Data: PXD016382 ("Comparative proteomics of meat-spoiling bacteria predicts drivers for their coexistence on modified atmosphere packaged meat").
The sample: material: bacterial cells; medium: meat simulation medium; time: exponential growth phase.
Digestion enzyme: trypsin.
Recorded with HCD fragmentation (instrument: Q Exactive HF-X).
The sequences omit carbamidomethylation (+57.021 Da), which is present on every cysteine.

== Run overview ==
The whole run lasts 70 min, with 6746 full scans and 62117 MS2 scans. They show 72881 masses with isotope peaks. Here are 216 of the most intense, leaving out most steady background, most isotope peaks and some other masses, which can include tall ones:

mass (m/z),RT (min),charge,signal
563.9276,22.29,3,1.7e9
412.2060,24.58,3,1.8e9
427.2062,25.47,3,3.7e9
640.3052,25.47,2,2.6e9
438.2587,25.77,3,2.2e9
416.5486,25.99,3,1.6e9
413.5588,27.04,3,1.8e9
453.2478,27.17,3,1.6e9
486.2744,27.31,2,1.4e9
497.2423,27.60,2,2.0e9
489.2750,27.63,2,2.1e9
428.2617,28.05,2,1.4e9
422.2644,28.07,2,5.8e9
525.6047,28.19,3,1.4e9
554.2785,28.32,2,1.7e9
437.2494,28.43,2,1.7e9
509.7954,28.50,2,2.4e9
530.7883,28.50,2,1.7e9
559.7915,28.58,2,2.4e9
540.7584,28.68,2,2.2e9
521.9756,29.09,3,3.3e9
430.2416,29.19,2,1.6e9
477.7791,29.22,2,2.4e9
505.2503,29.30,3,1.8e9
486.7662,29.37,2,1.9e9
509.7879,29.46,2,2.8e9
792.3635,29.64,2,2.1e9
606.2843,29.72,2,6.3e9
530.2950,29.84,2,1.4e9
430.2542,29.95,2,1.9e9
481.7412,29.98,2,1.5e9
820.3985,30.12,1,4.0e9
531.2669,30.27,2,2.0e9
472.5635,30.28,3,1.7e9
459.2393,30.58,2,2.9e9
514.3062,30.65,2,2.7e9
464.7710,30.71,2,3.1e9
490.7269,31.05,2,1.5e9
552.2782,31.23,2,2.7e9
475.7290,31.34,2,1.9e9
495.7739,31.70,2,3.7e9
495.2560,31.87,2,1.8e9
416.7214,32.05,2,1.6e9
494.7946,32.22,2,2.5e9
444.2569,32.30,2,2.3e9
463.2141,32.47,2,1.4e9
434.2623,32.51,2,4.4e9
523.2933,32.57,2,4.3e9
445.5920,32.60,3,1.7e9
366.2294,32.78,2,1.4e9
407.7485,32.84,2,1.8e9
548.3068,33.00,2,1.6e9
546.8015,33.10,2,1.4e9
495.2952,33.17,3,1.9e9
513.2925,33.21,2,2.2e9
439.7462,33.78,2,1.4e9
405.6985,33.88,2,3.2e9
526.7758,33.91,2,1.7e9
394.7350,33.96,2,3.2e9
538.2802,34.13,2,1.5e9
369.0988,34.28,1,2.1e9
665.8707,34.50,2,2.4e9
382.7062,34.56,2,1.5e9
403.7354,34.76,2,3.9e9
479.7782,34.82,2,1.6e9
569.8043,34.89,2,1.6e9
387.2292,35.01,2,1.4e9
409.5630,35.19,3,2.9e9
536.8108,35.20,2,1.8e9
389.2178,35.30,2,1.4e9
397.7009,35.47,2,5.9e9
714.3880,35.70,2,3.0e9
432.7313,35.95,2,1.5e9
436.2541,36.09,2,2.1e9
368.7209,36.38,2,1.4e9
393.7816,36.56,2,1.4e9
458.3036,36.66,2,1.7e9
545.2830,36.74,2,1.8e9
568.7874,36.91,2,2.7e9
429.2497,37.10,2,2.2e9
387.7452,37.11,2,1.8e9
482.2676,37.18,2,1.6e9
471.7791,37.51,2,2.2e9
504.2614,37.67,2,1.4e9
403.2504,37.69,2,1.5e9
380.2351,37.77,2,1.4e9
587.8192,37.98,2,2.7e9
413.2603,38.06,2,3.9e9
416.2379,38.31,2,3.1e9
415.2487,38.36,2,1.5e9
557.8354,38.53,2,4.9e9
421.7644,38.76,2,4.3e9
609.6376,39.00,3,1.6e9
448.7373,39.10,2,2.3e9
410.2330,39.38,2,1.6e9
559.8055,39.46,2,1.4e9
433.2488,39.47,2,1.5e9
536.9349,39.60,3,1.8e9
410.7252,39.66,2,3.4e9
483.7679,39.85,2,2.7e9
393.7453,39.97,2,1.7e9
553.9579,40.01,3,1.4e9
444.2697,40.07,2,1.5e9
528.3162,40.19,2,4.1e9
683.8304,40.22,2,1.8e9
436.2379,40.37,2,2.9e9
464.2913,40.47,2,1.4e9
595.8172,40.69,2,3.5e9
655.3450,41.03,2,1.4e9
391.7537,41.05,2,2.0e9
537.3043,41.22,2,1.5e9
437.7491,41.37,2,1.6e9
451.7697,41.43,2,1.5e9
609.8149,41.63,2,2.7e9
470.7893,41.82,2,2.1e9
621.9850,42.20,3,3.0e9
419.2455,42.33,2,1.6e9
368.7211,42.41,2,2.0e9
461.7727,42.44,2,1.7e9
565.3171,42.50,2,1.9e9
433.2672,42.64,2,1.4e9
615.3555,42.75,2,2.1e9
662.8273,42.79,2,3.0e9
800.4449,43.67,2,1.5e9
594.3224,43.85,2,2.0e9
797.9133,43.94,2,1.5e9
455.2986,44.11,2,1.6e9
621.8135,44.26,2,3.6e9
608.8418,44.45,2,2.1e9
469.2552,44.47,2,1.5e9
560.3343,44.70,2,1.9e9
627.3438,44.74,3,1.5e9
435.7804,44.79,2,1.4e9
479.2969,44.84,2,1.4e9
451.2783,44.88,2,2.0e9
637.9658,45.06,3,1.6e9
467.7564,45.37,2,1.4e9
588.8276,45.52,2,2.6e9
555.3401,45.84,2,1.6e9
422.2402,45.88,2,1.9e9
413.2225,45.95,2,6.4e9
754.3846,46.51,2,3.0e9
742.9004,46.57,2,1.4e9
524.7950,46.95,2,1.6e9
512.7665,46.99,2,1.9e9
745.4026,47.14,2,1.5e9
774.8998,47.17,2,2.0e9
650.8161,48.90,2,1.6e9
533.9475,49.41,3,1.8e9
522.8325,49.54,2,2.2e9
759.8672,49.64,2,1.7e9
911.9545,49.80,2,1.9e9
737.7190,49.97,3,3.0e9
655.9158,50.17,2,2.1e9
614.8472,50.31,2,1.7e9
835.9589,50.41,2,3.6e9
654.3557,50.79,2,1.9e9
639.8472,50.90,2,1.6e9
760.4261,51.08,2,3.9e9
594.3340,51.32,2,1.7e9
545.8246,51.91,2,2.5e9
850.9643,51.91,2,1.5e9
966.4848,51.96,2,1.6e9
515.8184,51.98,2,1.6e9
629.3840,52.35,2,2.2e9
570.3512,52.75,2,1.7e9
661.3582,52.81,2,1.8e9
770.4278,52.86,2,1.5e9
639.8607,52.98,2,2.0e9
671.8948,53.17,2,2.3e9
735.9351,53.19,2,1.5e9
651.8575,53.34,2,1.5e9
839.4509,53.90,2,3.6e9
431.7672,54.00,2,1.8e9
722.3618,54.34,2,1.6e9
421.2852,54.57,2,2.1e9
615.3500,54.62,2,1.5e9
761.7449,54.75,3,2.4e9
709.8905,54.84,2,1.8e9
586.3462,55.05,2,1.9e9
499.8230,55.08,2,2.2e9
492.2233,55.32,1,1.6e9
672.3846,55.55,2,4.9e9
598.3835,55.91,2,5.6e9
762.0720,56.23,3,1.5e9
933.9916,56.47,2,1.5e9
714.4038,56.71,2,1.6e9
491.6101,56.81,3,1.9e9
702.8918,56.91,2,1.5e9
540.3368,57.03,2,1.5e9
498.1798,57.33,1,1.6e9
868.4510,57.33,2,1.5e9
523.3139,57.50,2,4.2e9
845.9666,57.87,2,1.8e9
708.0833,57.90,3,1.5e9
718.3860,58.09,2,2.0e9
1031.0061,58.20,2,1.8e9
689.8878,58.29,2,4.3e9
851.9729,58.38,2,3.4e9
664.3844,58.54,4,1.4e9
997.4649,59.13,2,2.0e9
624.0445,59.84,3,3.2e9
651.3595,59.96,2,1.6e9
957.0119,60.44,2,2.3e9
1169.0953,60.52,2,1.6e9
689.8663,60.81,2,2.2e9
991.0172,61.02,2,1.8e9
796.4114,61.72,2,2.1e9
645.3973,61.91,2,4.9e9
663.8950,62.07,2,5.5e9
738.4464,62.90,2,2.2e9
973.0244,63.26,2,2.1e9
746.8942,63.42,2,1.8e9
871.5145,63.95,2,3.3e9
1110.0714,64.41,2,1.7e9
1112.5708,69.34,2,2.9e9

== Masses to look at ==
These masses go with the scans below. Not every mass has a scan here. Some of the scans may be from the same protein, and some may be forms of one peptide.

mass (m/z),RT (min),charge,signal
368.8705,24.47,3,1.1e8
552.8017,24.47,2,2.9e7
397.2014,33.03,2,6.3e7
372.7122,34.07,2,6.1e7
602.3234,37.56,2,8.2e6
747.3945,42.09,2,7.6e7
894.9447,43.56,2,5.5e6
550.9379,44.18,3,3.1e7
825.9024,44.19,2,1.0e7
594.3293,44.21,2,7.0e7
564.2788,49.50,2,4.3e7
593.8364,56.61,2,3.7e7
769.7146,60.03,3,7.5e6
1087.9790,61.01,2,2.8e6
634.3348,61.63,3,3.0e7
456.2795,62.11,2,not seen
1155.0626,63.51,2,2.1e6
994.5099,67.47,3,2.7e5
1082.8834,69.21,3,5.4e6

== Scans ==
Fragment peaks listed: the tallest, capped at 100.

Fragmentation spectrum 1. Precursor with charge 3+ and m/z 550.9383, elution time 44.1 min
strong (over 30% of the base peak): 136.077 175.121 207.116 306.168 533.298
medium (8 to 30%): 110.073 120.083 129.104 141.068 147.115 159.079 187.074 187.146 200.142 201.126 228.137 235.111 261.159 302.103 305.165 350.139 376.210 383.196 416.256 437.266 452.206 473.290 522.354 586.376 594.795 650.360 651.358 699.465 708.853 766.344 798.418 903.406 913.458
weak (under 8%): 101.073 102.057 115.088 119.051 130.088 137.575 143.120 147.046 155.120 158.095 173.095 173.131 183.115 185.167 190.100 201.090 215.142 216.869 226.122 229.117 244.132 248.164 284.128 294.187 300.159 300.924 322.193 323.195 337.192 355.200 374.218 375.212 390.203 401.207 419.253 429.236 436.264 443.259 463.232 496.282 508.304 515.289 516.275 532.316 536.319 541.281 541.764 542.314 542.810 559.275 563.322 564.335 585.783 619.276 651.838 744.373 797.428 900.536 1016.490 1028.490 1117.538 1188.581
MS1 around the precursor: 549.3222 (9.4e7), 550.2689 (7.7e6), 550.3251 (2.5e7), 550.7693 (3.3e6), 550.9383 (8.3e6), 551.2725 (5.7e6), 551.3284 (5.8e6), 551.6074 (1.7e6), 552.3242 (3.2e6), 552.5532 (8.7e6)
Proposed sequence: YADIATIHFNDENK
Probability: 0.99
Peak identities:
m/z 102.057: E immonium
m/z 110.073: H immonium
m/z 120.083: F immonium
m/z 129.104: y1-H2O
m/z 130.088: y1-NH3
m/z 136.077: Y immonium
m/z 147.115: y1
m/z 207.116: a2
m/z 235.111: b2
m/z 244.132: y2-NH3
m/z 261.159: y2
m/z 300.159: internal ADI
m/z 350.139: b3
m/z 390.203: y3
m/z 401.207: internal DIAT
m/z 452.206: y7^2
m/z 559.275: y9^2
m/z 585.783: y10-H2O^2
m/z 594.795: y10^2
m/z 619.276: y5
m/z 708.853: y12^2
m/z 744.373: y13^2
m/z 766.344: y6
m/z 903.406: y7
m/z 1016.490: y8
m/z 1117.538: y9
m/z 1188.581: y10

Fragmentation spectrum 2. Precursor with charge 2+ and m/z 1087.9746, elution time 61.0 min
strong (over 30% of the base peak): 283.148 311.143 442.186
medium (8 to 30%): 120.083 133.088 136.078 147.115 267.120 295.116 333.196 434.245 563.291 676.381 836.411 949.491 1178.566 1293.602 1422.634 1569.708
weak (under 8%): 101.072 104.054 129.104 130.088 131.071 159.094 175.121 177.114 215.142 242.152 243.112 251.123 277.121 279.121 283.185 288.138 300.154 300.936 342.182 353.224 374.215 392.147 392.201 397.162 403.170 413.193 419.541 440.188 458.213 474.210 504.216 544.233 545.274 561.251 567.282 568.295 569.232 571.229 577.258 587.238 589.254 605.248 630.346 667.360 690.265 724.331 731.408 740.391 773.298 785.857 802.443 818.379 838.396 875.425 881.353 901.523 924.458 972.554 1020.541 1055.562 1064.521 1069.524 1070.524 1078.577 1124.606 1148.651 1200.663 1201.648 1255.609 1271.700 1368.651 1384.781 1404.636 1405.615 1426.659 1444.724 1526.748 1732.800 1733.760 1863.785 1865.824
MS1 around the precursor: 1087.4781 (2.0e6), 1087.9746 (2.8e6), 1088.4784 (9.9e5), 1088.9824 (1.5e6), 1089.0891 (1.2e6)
Proposed sequence: YFMYFEDNDICLETWK picked at isotope +1
Probability: 0.90
Peak identities:
m/z 104.054: M immonium
m/z 120.083: F immonium
m/z 129.104: y1-H2O
m/z 130.088: y1-NH3
m/z 136.078: Y immonium
m/z 147.115: y1
m/z 159.094: W immonium
m/z 251.123: internal FM-CO
m/z 267.120: internal MY-CO
m/z 277.121: internal FE
m/z 279.121: internal FM
m/z 283.148: a2
m/z 288.138: internal TW
m/z 295.116: internal MY
m/z 311.143: b2
m/z 333.196: y2
m/z 392.147: internal FED
m/z 403.170: internal CLE
m/z 434.245: y3
m/z 440.188: internal YFE
m/z 442.186: b3
m/z 504.216: internal CLET
m/z 545.274: y4-H2O
m/z 563.291: y4
m/z 571.229: internal MYFE
m/z 577.258: a4
m/z 587.238: b4-H2O
m/z 589.254: internal FMYF
m/z 605.248: b4
m/z 676.381: y5
m/z 836.411: y6
m/z 881.353: b6
m/z 949.491: y7
m/z 1064.521: y8
m/z 1178.566: y9
m/z 1293.602: y10
m/z 1404.636: y11-H2O
m/z 1405.615: y11-NH3
m/z 1422.634: y11
m/z 1569.708: y12

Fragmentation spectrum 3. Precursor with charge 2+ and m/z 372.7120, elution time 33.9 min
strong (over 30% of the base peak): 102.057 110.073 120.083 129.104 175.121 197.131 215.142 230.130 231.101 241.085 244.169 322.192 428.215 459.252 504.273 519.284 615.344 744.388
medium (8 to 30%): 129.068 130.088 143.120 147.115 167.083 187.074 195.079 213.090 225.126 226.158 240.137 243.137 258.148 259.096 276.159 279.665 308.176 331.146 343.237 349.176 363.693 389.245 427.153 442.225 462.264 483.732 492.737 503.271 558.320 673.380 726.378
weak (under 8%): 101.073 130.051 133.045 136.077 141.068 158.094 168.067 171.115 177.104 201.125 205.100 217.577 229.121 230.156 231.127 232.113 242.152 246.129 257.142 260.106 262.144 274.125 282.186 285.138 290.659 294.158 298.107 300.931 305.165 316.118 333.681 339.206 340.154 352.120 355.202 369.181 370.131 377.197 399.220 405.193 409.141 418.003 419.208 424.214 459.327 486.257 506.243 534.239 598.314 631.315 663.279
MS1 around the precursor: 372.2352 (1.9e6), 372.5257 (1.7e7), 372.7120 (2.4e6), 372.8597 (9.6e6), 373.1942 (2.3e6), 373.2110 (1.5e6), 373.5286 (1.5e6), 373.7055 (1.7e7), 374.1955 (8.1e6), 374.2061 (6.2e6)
Proposed sequence: AGICVPK
Probability: 0.90
Peak identities:
m/z 101.073: a2
m/z 129.068: b2
m/z 129.104: y1-H2O
m/z 130.088: y1-NH3
m/z 133.045: C(cam) immonium
m/z 147.115: y1
m/z 226.158: y2-H2O
m/z 242.152: b3
m/z 244.169: y2
m/z 343.237: y3
m/z 503.271: y4
m/z 598.314: b6
m/z 673.380: y6
Likely interfering peptide: IEEEGVHFR (3+), giving y1 175.121, b2 243.137, y2 322.192, y3 459.252, y4 558.320, y5 615.344, y6 744.388

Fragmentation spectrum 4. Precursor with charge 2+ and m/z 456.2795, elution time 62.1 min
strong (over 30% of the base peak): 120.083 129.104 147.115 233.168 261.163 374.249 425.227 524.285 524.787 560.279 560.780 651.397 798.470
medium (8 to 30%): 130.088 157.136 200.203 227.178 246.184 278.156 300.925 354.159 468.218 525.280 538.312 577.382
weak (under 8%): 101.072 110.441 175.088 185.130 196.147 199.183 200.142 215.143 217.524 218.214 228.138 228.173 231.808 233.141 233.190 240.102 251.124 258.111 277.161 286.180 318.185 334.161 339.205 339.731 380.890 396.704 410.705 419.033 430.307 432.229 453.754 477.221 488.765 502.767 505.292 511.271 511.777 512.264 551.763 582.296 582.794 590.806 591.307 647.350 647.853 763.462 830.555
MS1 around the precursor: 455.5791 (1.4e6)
Proposed sequence: LFLIFMK
Probability: 0.99
Peak identities:
m/z 120.083: F immonium
m/z 129.104: y1-H2O
m/z 130.088: y1-NH3
m/z 147.115: y1
m/z 199.183: internal LI-CO
m/z 227.178: internal LI
m/z 233.168: a2
m/z 261.163: b2
m/z 278.156: y2
m/z 374.249: b3
m/z 425.227: y3
m/z 505.292: internal LIFM
m/z 538.312: y4
m/z 651.397: y5
m/z 798.470: y6

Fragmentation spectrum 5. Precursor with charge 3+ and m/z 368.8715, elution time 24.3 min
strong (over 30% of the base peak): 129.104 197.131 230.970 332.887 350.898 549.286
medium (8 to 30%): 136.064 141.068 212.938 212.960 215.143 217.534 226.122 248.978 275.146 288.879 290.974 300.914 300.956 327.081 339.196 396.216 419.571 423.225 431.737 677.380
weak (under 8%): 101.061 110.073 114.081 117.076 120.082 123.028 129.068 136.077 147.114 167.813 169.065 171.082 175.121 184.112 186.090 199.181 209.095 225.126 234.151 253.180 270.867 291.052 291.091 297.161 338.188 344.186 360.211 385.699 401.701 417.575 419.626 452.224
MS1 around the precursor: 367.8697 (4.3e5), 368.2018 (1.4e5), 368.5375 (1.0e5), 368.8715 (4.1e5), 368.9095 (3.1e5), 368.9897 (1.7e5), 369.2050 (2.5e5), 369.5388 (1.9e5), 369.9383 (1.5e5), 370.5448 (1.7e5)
Proposed sequence: ELANKPNYR
Probability: 0.99
Peak identities:
m/z 136.077: Y immonium
m/z 175.121: y1
m/z 215.143: a2
m/z 225.126: b2-H2O
m/z 275.146: y4^2
m/z 338.188: y2
m/z 339.196: y5^2
m/z 396.216: y6^2
m/z 423.225: y7-NH3^2
m/z 431.737: y7^2
m/z 452.224: y3
m/z 549.286: y4
m/z 677.380: y5

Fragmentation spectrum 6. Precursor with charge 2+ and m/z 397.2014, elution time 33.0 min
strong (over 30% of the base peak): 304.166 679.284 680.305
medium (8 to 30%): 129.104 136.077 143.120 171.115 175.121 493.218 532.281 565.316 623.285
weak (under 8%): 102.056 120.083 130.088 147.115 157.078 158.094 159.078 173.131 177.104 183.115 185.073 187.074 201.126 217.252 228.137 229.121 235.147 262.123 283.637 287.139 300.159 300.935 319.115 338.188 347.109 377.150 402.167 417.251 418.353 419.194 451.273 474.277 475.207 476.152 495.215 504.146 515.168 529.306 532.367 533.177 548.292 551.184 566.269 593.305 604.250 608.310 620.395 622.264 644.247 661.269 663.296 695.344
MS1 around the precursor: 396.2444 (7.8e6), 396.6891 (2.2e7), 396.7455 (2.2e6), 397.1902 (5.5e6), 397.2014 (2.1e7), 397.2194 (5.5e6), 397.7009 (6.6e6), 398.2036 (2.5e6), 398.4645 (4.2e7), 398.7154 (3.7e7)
Proposed sequence: IGGFDER
Probability: 0.99
Peak identities:
m/z 102.056: E immonium
m/z 120.083: F immonium
m/z 143.120: a2
m/z 158.094: y1-NH3
m/z 171.115: b2
m/z 175.121: y1
m/z 228.137: b3
m/z 262.123: internal GGF
m/z 283.637: y4^2
m/z 287.139: y2-NH3
m/z 304.166: y2
m/z 377.150: internal GGFD
m/z 402.167: y3-NH3
m/z 419.194: y3
m/z 566.269: y4
m/z 623.285: y5
m/z 680.305: y6

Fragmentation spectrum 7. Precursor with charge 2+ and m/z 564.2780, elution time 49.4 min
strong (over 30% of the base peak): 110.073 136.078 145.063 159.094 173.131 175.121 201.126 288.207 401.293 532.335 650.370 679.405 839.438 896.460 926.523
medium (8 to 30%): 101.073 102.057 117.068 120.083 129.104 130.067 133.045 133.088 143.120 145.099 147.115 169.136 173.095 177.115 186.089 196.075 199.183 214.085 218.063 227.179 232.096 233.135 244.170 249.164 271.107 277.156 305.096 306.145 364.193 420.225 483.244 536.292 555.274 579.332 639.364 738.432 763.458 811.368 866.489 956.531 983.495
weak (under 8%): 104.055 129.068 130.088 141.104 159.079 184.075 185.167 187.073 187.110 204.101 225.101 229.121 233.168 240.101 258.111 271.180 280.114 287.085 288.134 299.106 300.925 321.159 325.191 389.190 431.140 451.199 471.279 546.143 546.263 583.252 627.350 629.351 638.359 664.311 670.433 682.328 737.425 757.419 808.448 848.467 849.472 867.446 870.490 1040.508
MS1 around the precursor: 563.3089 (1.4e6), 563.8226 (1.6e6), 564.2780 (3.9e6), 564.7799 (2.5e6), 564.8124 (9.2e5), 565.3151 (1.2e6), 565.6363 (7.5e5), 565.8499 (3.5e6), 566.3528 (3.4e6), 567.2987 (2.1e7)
Proposed sequence: SGSGCFMLIR
Probability: 0.99
Peak identities:
m/z 104.055: M immonium
m/z 117.068: a2
m/z 120.083: F immonium
m/z 133.045: C(cam) immonium
m/z 145.063: b2
m/z 175.121: y1
m/z 204.101: a3
m/z 214.085: b3-H2O
m/z 232.096: b3
m/z 271.107: b4-H2O
m/z 271.180: y2-NH3
m/z 287.085: internal SGC-H2O
m/z 288.207: y2
m/z 305.096: internal SGC
m/z 401.293: y3
m/z 420.225: y6^2
m/z 431.140: b5-H2O
m/z 483.244: y8-H2O^2
m/z 532.335: y4
m/z 555.274: p-H2O^2
m/z 679.405: y5
m/z 839.438: y6
m/z 896.460: y7
m/z 983.495: y8
m/z 1040.508: y9
Likely interfering peptide: TVYLAYLQR (2+), giving b2 201.126, b3 364.193, y4 579.332, y5 650.370, y6 763.458, y7 926.523

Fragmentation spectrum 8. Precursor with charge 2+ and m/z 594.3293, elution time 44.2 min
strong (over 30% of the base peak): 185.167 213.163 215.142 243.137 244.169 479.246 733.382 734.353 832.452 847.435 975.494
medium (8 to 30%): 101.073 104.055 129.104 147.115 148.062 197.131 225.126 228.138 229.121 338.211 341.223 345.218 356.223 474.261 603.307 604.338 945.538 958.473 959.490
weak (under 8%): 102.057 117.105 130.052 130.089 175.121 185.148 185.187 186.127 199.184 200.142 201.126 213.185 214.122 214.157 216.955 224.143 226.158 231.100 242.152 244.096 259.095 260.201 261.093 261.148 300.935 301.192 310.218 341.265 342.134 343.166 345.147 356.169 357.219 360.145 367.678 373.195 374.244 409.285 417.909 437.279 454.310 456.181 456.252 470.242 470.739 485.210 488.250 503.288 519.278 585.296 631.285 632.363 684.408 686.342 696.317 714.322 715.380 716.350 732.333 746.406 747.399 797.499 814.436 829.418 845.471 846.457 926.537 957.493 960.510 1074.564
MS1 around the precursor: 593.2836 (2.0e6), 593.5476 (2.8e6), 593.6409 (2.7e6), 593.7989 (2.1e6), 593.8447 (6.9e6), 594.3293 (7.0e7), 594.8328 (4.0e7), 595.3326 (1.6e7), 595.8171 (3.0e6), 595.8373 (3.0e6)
Proposed sequence: LVQLMEETPK
Probability: 0.99
Peak identities:
m/z 101.073: Q immonium
m/z 102.057: E immonium
m/z 104.055: M immonium
m/z 129.104: y1-H2O
m/z 130.089: y1-NH3
m/z 147.115: y1
m/z 185.167: a2
m/z 200.142: internal VQ-CO
m/z 213.163: b2
m/z 214.157: internal QL-CO
m/z 226.158: y2-H2O
m/z 228.138: internal VQ
m/z 231.100: internal ET
m/z 242.152: internal QL
m/z 244.169: y2
m/z 259.095: internal EE
m/z 261.093: internal ME
m/z 341.223: b3
m/z 342.134: internal EET-H2O
m/z 345.218: y3
m/z 360.145: internal EET
m/z 367.678: y6^2
m/z 373.195: internal QLM
m/z 437.279: b4-NH3
m/z 454.310: b4
m/z 456.252: y4-H2O
m/z 474.261: y4
m/z 479.246: y8-H2O^2
m/z 488.250: y8^2
m/z 585.296: y5-H2O
m/z 603.307: y5
m/z 734.353: y6
m/z 829.418: y7-H2O
m/z 847.435: y7
m/z 958.473: y8-NH3
m/z 975.494: y8
m/z 1074.564: y9
Likely interfering peptide: ELIVETENLK (2+), giving b2 243.137, y2 260.201, b3 356.223, y3 374.244, y4 503.288, y5 604.338, y6 733.382, y7 832.452, y8 945.538

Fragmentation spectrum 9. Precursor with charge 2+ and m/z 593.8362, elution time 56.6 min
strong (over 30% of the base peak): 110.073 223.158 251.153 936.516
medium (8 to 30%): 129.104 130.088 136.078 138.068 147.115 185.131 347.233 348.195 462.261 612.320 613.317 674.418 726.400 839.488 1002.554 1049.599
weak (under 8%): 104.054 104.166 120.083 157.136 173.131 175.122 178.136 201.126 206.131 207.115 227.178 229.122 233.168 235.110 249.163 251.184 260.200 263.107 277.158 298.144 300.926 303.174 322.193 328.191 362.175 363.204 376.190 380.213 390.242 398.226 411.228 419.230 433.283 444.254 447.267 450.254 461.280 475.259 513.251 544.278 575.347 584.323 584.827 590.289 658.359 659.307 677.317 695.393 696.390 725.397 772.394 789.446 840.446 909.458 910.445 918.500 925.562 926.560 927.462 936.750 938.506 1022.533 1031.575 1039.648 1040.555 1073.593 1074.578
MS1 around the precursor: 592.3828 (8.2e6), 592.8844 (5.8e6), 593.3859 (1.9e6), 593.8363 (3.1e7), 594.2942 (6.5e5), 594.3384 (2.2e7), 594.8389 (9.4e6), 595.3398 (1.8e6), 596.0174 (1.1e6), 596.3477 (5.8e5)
Proposed sequence: HIFDVLDSLK
Probability: 0.99
Peak identities:
m/z 110.073: H immonium
m/z 120.083: F immonium
m/z 129.104: y1-H2O
m/z 130.088: y1-NH3
m/z 147.115: y1
m/z 173.131: internal SL-CO
m/z 201.126: internal SL
m/z 223.158: a2
m/z 229.122: internal LD
m/z 235.110: internal FD-CO
m/z 251.153: b2
m/z 260.200: y2
m/z 263.107: internal FD
m/z 328.191: internal DVL
m/z 347.233: y3
m/z 362.175: internal FDV
m/z 363.204: b6^2
m/z 376.190: internal IFD
m/z 380.213: b3-H2O
m/z 398.226: b3
m/z 444.254: y4-H2O
m/z 462.261: y4
m/z 475.259: internal IFDV
m/z 513.251: b4
m/z 575.347: y5
m/z 584.323: a5
m/z 584.827: p-H2O^2
m/z 612.320: b5
m/z 674.418: y6
m/z 789.446: y7
m/z 909.458: b8-H2O
m/z 918.500: y8-H2O
m/z 927.462: b8
m/z 936.516: y8
m/z 1040.555: b9
m/z 1049.599: y9

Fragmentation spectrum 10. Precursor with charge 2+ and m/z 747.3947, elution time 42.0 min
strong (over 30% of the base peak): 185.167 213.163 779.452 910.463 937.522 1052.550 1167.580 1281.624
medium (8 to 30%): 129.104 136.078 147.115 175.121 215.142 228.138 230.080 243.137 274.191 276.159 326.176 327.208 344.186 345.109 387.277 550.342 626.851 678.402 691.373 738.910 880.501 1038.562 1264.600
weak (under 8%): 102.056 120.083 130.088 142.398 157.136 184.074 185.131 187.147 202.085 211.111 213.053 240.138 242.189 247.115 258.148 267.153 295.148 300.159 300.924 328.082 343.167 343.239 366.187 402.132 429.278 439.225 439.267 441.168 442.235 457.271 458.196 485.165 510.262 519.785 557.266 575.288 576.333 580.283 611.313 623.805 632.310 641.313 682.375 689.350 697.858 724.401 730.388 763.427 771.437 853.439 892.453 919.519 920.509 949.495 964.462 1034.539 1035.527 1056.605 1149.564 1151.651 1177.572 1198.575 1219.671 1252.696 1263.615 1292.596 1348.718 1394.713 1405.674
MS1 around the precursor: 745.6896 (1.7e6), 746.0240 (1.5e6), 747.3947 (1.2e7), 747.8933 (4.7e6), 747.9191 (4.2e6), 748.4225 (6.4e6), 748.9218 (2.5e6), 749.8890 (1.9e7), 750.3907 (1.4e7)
Proposed sequence: VLNDDGTTQYIVR
Probability: 0.99
Peak identities:
m/z 136.078: Y immonium
m/z 175.121: y1
m/z 185.167: a2
m/z 202.085: internal ND-CO
m/z 213.163: b2
m/z 228.138: internal LN
m/z 230.080: internal ND
m/z 274.191: y2
m/z 327.208: b3
m/z 343.167: internal LND
m/z 345.109: internal NDD
m/z 387.277: y3
m/z 402.132: internal NDDG
m/z 442.235: b4
m/z 458.196: internal LNDD
m/z 550.342: y4
m/z 557.266: b5
m/z 575.288: y10-H2O^2
m/z 632.310: y11-H2O^2
m/z 641.313: y11^2
m/z 678.402: y5
m/z 689.350: y12-NH3^2
m/z 697.858: y12^2
m/z 779.452: y6
m/z 880.501: y7
m/z 919.519: y8-H2O
m/z 937.522: y8
m/z 1034.539: y9-H2O
m/z 1035.527: y9-NH3
m/z 1052.550: y9
m/z 1149.564: y10-H2O
m/z 1167.580: y10
m/z 1263.615: y11-H2O
m/z 1264.600: y11-NH3
m/z 1281.624: y11
m/z 1394.713: y12
Likely interfering peptide: IETLKGEITAYEK (2+), giving y1 147.115, b2 243.137, y2 276.159, b3 344.186, y3 439.225, b4 457.271, y4 510.262, y5 611.313, y6 724.401, b7 771.437, y7 853.439, y8 910.463, y9 1038.562, b10 1056.605, y10 1151.651, b11 1219.671, y11 1252.696, b12 1348.718

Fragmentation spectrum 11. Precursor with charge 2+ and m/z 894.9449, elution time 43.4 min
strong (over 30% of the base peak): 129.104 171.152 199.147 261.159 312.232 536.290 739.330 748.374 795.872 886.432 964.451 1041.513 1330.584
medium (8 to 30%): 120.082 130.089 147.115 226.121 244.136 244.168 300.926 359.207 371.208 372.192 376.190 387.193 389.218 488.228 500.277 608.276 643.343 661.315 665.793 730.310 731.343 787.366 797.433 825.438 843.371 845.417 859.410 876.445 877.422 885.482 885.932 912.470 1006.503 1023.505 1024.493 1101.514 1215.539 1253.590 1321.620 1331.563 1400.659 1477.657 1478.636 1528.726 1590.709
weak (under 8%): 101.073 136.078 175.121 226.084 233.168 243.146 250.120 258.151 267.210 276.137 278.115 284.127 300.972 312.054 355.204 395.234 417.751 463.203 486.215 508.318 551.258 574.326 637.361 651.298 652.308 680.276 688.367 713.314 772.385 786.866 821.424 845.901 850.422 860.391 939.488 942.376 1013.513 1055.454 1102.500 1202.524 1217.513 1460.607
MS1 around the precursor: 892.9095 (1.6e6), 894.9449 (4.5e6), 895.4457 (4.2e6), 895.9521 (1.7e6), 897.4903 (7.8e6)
Proposed sequence: VVIFDNHSEPDFQNK
Probability: 0.99
Peak identities:
m/z 101.073: Q immonium
m/z 120.082: F immonium
m/z 129.104: y1-H2O
m/z 130.089: y1-NH3
m/z 147.115: y1
m/z 171.152: a2
m/z 199.147: b2
m/z 244.136: y2-NH3
m/z 261.159: y2
m/z 276.137: internal FQ
m/z 312.232: b3
m/z 371.208: y3-H2O
m/z 372.192: y3-NH3
m/z 376.190: internal IFD
m/z 389.218: y3
m/z 536.290: y4
m/z 551.258: y9^2
m/z 574.326: b5
m/z 608.276: y10^2
m/z 665.793: y11^2
m/z 688.367: b6
m/z 731.343: y6-NH3
m/z 739.330: y12^2
m/z 748.374: y6
m/z 786.866: y13-H2O^2
m/z 787.366: y13-NH3^2
m/z 795.872: y13^2
m/z 825.438: b7
m/z 845.417: y14^2
m/z 859.410: y7-H2O
m/z 860.391: y7-NH3
m/z 877.422: y7
m/z 885.932: p-H2O^2
m/z 886.432: p-NH3^2
m/z 912.470: b8
m/z 964.451: y8
m/z 1013.513: a9
m/z 1023.505: b9-H2O
m/z 1024.493: b9-NH3
m/z 1041.513: b9
m/z 1101.514: y9
m/z 1215.539: y10
m/z 1253.590: b11
m/z 1330.584: y11
m/z 1400.659: b12
m/z 1460.607: y12-NH3
m/z 1477.657: y12
m/z 1528.726: b13

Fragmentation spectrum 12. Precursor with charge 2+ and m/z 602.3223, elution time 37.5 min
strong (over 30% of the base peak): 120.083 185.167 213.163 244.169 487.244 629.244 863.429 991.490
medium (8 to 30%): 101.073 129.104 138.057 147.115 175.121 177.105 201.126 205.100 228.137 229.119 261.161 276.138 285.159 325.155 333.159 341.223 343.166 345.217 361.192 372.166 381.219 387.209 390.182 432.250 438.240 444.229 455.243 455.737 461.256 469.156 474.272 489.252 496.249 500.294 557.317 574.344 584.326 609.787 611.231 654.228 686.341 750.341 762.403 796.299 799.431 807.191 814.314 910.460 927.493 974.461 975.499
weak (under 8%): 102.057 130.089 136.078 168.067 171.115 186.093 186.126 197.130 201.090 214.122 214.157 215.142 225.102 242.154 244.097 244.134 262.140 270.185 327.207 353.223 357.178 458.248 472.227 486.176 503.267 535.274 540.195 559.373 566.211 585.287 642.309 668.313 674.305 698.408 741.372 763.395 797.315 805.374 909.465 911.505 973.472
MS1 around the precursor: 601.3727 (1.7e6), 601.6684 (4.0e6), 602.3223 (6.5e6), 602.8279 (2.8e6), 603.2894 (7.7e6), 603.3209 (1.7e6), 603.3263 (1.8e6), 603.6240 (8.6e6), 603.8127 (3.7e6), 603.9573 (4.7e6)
Relative to scan 8, this peptide measures about 15.99 Da heavier. Recurring here: that scan's b2, b3, y1, y2 and y3. Moved by the same mass, divided by the ion's charge: scan 8's y6 to 750.341, y7 to 863.429, y8 to 991.490, y8^2 to 496.249.
Proposed sequence: LVQLM(ox)EETPK
Probability: 0.90
Peak identities:
m/z 101.073: Q immonium
m/z 102.057: E immonium
m/z 129.104: y1-H2O
m/z 130.089: y1-NH3
m/z 147.115: y1
m/z 185.167: a2
m/z 213.163: b2
m/z 244.169: y2
m/z 327.207: y3-H2O
m/z 341.223: b3
m/z 345.217: y3
m/z 487.244: y8-H2O^2
m/z 496.249: y8^2
m/z 686.341: y6-CH4SO
m/z 750.341: y6
m/z 799.431: y7-CH4SO
m/z 863.429: y7
m/z 927.493: y8-CH4SO
m/z 973.472: y8-H2O
m/z 974.461: y8-NH3
m/z 991.490: y8

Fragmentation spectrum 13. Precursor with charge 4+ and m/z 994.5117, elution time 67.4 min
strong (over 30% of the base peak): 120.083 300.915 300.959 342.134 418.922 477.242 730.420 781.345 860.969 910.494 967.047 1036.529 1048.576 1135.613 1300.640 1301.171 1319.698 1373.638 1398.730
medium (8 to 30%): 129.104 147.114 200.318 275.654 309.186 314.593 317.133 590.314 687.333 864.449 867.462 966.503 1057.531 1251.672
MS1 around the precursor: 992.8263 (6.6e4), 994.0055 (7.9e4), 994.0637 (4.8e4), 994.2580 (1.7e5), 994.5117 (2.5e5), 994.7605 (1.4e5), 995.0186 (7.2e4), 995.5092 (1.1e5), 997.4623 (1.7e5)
Proposed sequence: GFGFGHNINLMNAPEDYYLVFNPDILFKEEEIVK picked at isotope +2
Probability: 0.60
Peak identities:
m/z 120.083: F immonium
m/z 129.104: y1-H2O
m/z 147.114: y1
m/z 309.186: y5^2
m/z 317.133: internal MNA
m/z 342.134: internal PED
m/z 687.333: b13^2
m/z 730.420: y12^2
m/z 781.345: internal PEDYYL
m/z 860.969: y14^2
m/z 867.462: y21^3
m/z 910.494: y15^2
m/z 967.047: y16^2
m/z 1048.576: y17^2
m/z 1057.531: b10
m/z 1373.638: b13

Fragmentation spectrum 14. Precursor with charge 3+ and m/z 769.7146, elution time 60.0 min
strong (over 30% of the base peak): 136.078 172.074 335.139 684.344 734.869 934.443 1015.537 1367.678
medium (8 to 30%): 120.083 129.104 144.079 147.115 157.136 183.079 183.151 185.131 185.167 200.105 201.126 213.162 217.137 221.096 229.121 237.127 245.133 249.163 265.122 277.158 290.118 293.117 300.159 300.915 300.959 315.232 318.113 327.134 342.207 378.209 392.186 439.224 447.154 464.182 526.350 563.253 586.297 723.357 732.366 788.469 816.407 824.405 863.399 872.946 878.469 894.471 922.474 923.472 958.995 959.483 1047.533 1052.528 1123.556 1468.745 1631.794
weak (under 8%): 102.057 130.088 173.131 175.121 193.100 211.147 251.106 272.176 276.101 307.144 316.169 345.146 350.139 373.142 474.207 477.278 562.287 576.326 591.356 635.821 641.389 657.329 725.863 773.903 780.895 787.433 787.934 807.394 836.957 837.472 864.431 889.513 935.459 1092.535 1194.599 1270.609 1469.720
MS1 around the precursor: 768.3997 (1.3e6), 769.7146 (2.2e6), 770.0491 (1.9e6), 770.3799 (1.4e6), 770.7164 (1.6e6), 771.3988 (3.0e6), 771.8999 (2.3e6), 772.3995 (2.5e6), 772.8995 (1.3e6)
Proposed sequence: NGYEVIYTPFAEVTHFYEK
Probability: 0.99
Peak identities:
m/z 102.057: E immonium
m/z 120.083: F immonium
m/z 129.104: y1-H2O
m/z 130.088: y1-NH3
m/z 136.078: Y immonium
m/z 144.079: a2
m/z 147.115: y1
m/z 172.074: b2
m/z 173.131: internal VT-CO
m/z 185.167: internal VI-CO
m/z 193.100: internal GY-CO
m/z 201.126: internal VT
m/z 213.162: internal VI
m/z 217.137: internal PF-CO
m/z 221.096: internal GY
m/z 229.121: internal EV
m/z 237.127: internal YT-CO
m/z 245.133: internal PF
m/z 249.163: internal IY-CO
m/z 265.122: internal YT
m/z 277.158: internal IY
m/z 293.117: internal YE
m/z 300.159: internal AEV
m/z 307.144: a3
m/z 316.169: internal PFA
m/z 318.113: b3-NH3
m/z 335.139: b3
m/z 342.207: internal EVI
m/z 350.139: internal GYE
m/z 378.209: internal IYT
m/z 392.186: internal YEV
m/z 439.224: y3
m/z 447.154: b4-NH3
m/z 464.182: b4
m/z 477.278: internal VIYT
m/z 562.287: y9^2
m/z 563.253: b5
m/z 586.297: y4
m/z 635.821: y10^2
m/z 684.344: y11^2
m/z 723.357: y5
m/z 725.863: y12-H2O^2
m/z 734.869: y12^2
m/z 807.394: y13-H2O^2
m/z 816.407: y13^2
m/z 824.405: y6
m/z 864.431: y14-NH3^2
m/z 872.946: y14^2
m/z 922.474: y15^2
m/z 923.472: y7
m/z 1123.556: y9
m/z 1367.678: y11
m/z 1631.794: y13

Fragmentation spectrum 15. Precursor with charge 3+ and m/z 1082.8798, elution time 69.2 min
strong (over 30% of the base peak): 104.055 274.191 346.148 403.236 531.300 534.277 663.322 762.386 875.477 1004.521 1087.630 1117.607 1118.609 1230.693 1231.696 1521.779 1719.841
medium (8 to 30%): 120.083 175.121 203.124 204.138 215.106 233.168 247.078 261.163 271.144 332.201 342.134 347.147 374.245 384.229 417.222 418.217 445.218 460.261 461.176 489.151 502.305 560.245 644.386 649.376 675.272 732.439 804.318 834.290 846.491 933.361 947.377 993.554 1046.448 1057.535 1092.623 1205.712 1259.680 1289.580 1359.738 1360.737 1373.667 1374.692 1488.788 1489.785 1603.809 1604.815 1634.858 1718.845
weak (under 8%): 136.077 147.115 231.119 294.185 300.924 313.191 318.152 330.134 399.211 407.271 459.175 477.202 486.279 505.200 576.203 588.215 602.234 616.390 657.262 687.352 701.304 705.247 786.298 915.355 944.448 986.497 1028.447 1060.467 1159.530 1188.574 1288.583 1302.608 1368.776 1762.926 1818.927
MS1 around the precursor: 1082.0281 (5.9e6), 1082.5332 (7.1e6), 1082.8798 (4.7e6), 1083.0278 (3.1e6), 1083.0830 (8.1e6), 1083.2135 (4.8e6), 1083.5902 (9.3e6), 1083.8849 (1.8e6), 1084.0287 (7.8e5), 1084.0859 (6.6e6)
Proposed sequence: GFGFGHNINLMNAPEDYYLVFNPDILFK picked at isotope +1
Probability: 0.90
Peak identities:
m/z 104.055: M immonium
m/z 120.083: F immonium
m/z 136.077: Y immonium
m/z 147.115: y1
m/z 204.138: y3^2
m/z 294.185: y2
m/z 407.271: y3
m/z 732.439: y6
m/z 846.491: y7
m/z 944.448: b9
m/z 993.554: y8
m/z 1057.535: b10
m/z 1092.623: y9
m/z 1188.574: b11
m/z 1205.712: y10
m/z 1368.776: y11
m/z 1373.667: b13

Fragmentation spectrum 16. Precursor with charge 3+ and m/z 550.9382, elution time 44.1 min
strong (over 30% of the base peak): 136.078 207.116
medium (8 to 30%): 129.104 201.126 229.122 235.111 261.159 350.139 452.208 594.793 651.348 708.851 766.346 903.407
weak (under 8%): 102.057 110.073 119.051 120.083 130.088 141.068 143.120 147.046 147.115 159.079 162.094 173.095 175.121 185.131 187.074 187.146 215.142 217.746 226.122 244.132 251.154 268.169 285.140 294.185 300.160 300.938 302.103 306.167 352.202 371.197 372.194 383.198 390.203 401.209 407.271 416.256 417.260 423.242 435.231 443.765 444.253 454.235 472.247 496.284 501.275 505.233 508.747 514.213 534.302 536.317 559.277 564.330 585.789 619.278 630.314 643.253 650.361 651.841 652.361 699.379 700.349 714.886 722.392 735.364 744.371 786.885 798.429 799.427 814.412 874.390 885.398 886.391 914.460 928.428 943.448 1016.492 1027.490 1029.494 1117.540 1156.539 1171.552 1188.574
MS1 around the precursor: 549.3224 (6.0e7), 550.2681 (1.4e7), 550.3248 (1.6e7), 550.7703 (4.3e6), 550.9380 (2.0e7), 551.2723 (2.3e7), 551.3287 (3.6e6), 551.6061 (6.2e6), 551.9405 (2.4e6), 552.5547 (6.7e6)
Same precursor as scan 1 and at about the same time. The peaks in common include scan 1's y7^2, y8, y9, y9^2, y10, y10^2, y12^2 and y13^2.
Proposed sequence: YADIATIHFNDENK
Probability: 0.99
Peak identities:
m/z 102.057: E immonium
m/z 110.073: H immonium
m/z 120.083: F immonium
m/z 129.104: y1-H2O
m/z 130.088: y1-NH3
m/z 136.078: Y immonium
m/z 147.115: y1
m/z 159.079: internal AD-CO
m/z 173.095: internal AT
m/z 185.131: internal IA
m/z 187.074: internal AD
m/z 187.146: internal TI-CO
m/z 201.126: internal DI-CO
m/z 207.116: a2
m/z 215.142: internal TI
m/z 229.122: internal DI
m/z 235.111: b2
m/z 244.132: y2-NH3
m/z 251.154: internal IH
m/z 261.159: y2
m/z 285.140: internal HF
m/z 300.160: internal ADI
m/z 350.139: b3
m/z 352.202: internal TIH
m/z 371.197: internal ADIA
m/z 372.194: y3-H2O
m/z 390.203: y3
m/z 401.209: internal DIAT
m/z 423.242: internal ATIH
m/z 452.208: y7^2
m/z 505.233: y4
m/z 508.747: y8^2
m/z 514.213: internal HFND
m/z 559.277: y9^2
m/z 585.789: y10-H2O^2
m/z 594.793: y10^2
m/z 619.278: y5
m/z 708.851: y12^2
m/z 735.364: y13-H2O^2
m/z 744.371: y13^2
m/z 766.346: y6
m/z 885.398: y7-H2O
m/z 903.407: y7
m/z 1016.492: y8
m/z 1117.540: y9
m/z 1171.552: y10-NH3
m/z 1188.574: y10

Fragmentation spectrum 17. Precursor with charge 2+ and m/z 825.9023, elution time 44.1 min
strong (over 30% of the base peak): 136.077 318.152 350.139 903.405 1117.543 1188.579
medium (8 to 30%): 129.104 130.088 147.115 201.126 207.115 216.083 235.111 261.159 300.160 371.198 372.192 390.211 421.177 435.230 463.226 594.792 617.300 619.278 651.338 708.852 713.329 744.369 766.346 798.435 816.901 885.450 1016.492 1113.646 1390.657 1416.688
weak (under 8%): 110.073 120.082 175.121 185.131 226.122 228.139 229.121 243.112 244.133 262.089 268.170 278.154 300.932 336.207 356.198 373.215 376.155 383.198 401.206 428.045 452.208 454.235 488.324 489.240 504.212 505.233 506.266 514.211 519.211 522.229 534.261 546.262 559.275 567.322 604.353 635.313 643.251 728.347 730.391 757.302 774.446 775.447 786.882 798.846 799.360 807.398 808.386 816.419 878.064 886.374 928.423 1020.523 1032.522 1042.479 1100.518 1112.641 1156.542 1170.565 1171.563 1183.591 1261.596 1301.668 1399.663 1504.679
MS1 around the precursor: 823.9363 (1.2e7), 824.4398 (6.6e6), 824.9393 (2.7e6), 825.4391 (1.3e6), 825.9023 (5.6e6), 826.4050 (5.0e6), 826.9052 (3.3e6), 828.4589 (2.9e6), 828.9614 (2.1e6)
The same neutral mass as scan 16, at another charge and at about the same time. The peaks in common include that scan's y7^2, y8, y9, y9^2, y10, y10^2, y12^2 and y13^2.
Proposed sequence: YADIATIHFNDENK
Probability: 0.99
Peak identities:
m/z 110.073: H immonium
m/z 120.082: F immonium
m/z 129.104: y1-H2O
m/z 130.088: y1-NH3
m/z 136.077: Y immonium
m/z 147.115: y1
m/z 185.131: internal IA
m/z 201.126: internal DI-CO
m/z 207.115: a2
m/z 229.121: internal DI
m/z 235.111: b2
m/z 244.133: y2-NH3
m/z 261.159: y2
m/z 300.160: internal ADI
m/z 350.139: b3
m/z 371.198: internal ADIA
m/z 372.192: y3-H2O
m/z 401.206: internal DIAT
m/z 435.230: a4
m/z 452.208: y7^2
m/z 463.226: b4
m/z 505.233: y4
m/z 506.266: a5
m/z 514.211: internal HFND
m/z 534.261: b5
m/z 559.275: y9^2
m/z 594.792: y10^2
m/z 617.300: b6-H2O
m/z 619.278: y5
m/z 635.313: b6
m/z 651.338: y11^2
m/z 708.852: y12^2
m/z 730.391: b7-H2O
m/z 744.369: y13^2
m/z 766.346: y6
m/z 816.901: p-H2O^2
m/z 885.450: b8
m/z 886.374: y7-NH3
m/z 903.405: y7
m/z 1016.492: y8
m/z 1032.522: b9
m/z 1100.518: y9-NH3
m/z 1117.543: y9
m/z 1170.565: y10-H2O
m/z 1171.563: y10-NH3
m/z 1188.579: y10
m/z 1261.596: b11
m/z 1301.668: y11
m/z 1390.657: b12
m/z 1399.663: y12-NH3
m/z 1416.688: y12
m/z 1504.679: b13

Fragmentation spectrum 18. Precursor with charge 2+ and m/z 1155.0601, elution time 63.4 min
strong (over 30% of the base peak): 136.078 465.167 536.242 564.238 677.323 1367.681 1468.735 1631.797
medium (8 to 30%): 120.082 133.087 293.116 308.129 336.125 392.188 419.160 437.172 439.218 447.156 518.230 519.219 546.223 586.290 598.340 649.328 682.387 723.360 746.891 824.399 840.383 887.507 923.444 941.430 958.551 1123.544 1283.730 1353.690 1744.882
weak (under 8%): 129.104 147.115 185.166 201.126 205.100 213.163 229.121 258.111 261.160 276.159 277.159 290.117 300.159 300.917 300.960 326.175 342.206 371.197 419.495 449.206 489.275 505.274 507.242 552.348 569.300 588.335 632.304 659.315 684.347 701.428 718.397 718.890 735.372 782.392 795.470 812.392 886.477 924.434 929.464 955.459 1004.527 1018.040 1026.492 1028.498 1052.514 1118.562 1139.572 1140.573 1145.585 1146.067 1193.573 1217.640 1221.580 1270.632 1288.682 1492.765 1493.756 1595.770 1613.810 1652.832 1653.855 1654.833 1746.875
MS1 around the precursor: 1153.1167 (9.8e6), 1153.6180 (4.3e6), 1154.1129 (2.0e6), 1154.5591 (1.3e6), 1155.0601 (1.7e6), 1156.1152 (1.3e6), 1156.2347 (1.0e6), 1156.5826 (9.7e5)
Proposed sequence: N(deam)GYEVIYTPFAEVTHFYEK picked at isotope +1
Probability: 0.90
Peak identities:
m/z 120.082: F immonium
m/z 129.104: y1-H2O
m/z 136.078: Y immonium
m/z 147.115: y1
m/z 185.166: internal VI-CO
m/z 201.126: internal VT
m/z 213.163: internal VI
m/z 229.121: internal EV
m/z 276.159: y2
m/z 277.159: internal IY
m/z 293.116: internal YE
m/z 300.159: internal AEV
m/z 308.129: a3
m/z 336.125: b3
m/z 342.206: internal EVI
m/z 392.188: internal YEV
m/z 437.172: a4
m/z 439.218: y3
m/z 447.156: b4-H2O
m/z 449.206: internal GYEV
m/z 465.167: b4
m/z 505.274: internal YEVI
m/z 536.242: a5
m/z 546.223: b5-H2O
m/z 564.238: b5
m/z 586.290: y4
m/z 649.328: a6
m/z 659.315: b6-H2O
m/z 677.323: b6
m/z 684.347: y11^2
m/z 723.360: y5
m/z 812.392: a7
m/z 824.399: y6
m/z 840.383: b7
m/z 923.444: b8-H2O
m/z 941.430: b8
m/z 1052.514: y8
m/z 1123.544: y9
m/z 1146.067: p-NH3^2
m/z 1270.632: y10
m/z 1367.681: y11
m/z 1468.735: y12
m/z 1613.810: y13-H2O
m/z 1631.797: y13
m/z 1744.882: y14

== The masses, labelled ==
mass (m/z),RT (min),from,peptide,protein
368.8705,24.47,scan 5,ELANKPNYR,Glycosyl transferase family 2 (A0A2R7ZX93)
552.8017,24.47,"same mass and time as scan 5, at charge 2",ELANKPNYR,Glycosyl transferase family 2 (A0A2R7ZX93)
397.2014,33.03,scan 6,IGGFDER,Glycosyl transferase family 2 (A0A2R7ZX93)
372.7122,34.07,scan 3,AGICVPK,Glycosyl transferase family 2 (A0A2R7ZX93)
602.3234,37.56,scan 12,LVQLM(ox)EETPK,Glycosyl transferase family 2 (A0A2R7ZX93)
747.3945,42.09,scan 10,VLNDDGTTQYIVR,Glycosyl transferase family 2 (A0A2R7ZX93)
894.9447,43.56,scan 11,VVIFDNHSEPDFQNK,Glycosyl transferase family 2 (A0A2R7ZX93)
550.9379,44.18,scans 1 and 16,YADIATIHFNDENK,Glycosyl transferase family 2 (A0A2R7ZX93)
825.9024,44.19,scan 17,YADIATIHFNDENK,Glycosyl transferase family 2 (A0A2R7ZX93)
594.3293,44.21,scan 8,LVQLMEETPK,Glycosyl transferase family 2 (A0A2R7ZX93)
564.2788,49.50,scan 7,SGSGCFMLIR,Glycosyl transferase family 2 (A0A2R7ZX93)
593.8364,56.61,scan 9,HIFDVLDSLK,Glycosyl transferase family 2 (A0A2R7ZX93)
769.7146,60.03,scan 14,NGYEVIYTPFAEVTHFYEK,Glycosyl transferase family 2 (A0A2R7ZX93)
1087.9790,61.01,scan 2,YFMYFEDNDICLETWK picked at isotope +1,Glycosyl transferase family 2 (A0A2R7ZX93)
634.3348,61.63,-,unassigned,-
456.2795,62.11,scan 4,LFLIFMK,Glycosyl transferase family 2 (A0A2R7ZX93)
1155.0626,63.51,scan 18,N(deam)GYEVIYTPFAEVTHFYEK picked at isotope +1,Glycosyl transferase family 2 (A0A2R7ZX93)
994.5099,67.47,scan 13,GFGFGHNINLMNAPEDYYLVFNPDILFKEEEIVK picked at isotope +2 (uncertain),"Glycosyl transferase family 2 (A0A2R7ZX93), if the peptide is right"
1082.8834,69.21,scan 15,GFGFGHNINLMNAPEDYYLVFNPDILFK picked at isotope +1,Glycosyl transferase family 2 (A0A2R7ZX93)

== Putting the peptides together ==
- Scans 1, 2, 3, 4, 5, 6, 7, 8, 9, 10, 11, 12, 14, 15, 16, 17 and 18: 13 peptides of Glycosyl transferase family 2 (CKN69_00200, A0A2R7ZX93). These scans cover residues 16-25, 27-50, 54-95, 102-131, 175-184, 191-232 and 240-246 of its 260 residues. Scan 13 may belong here too.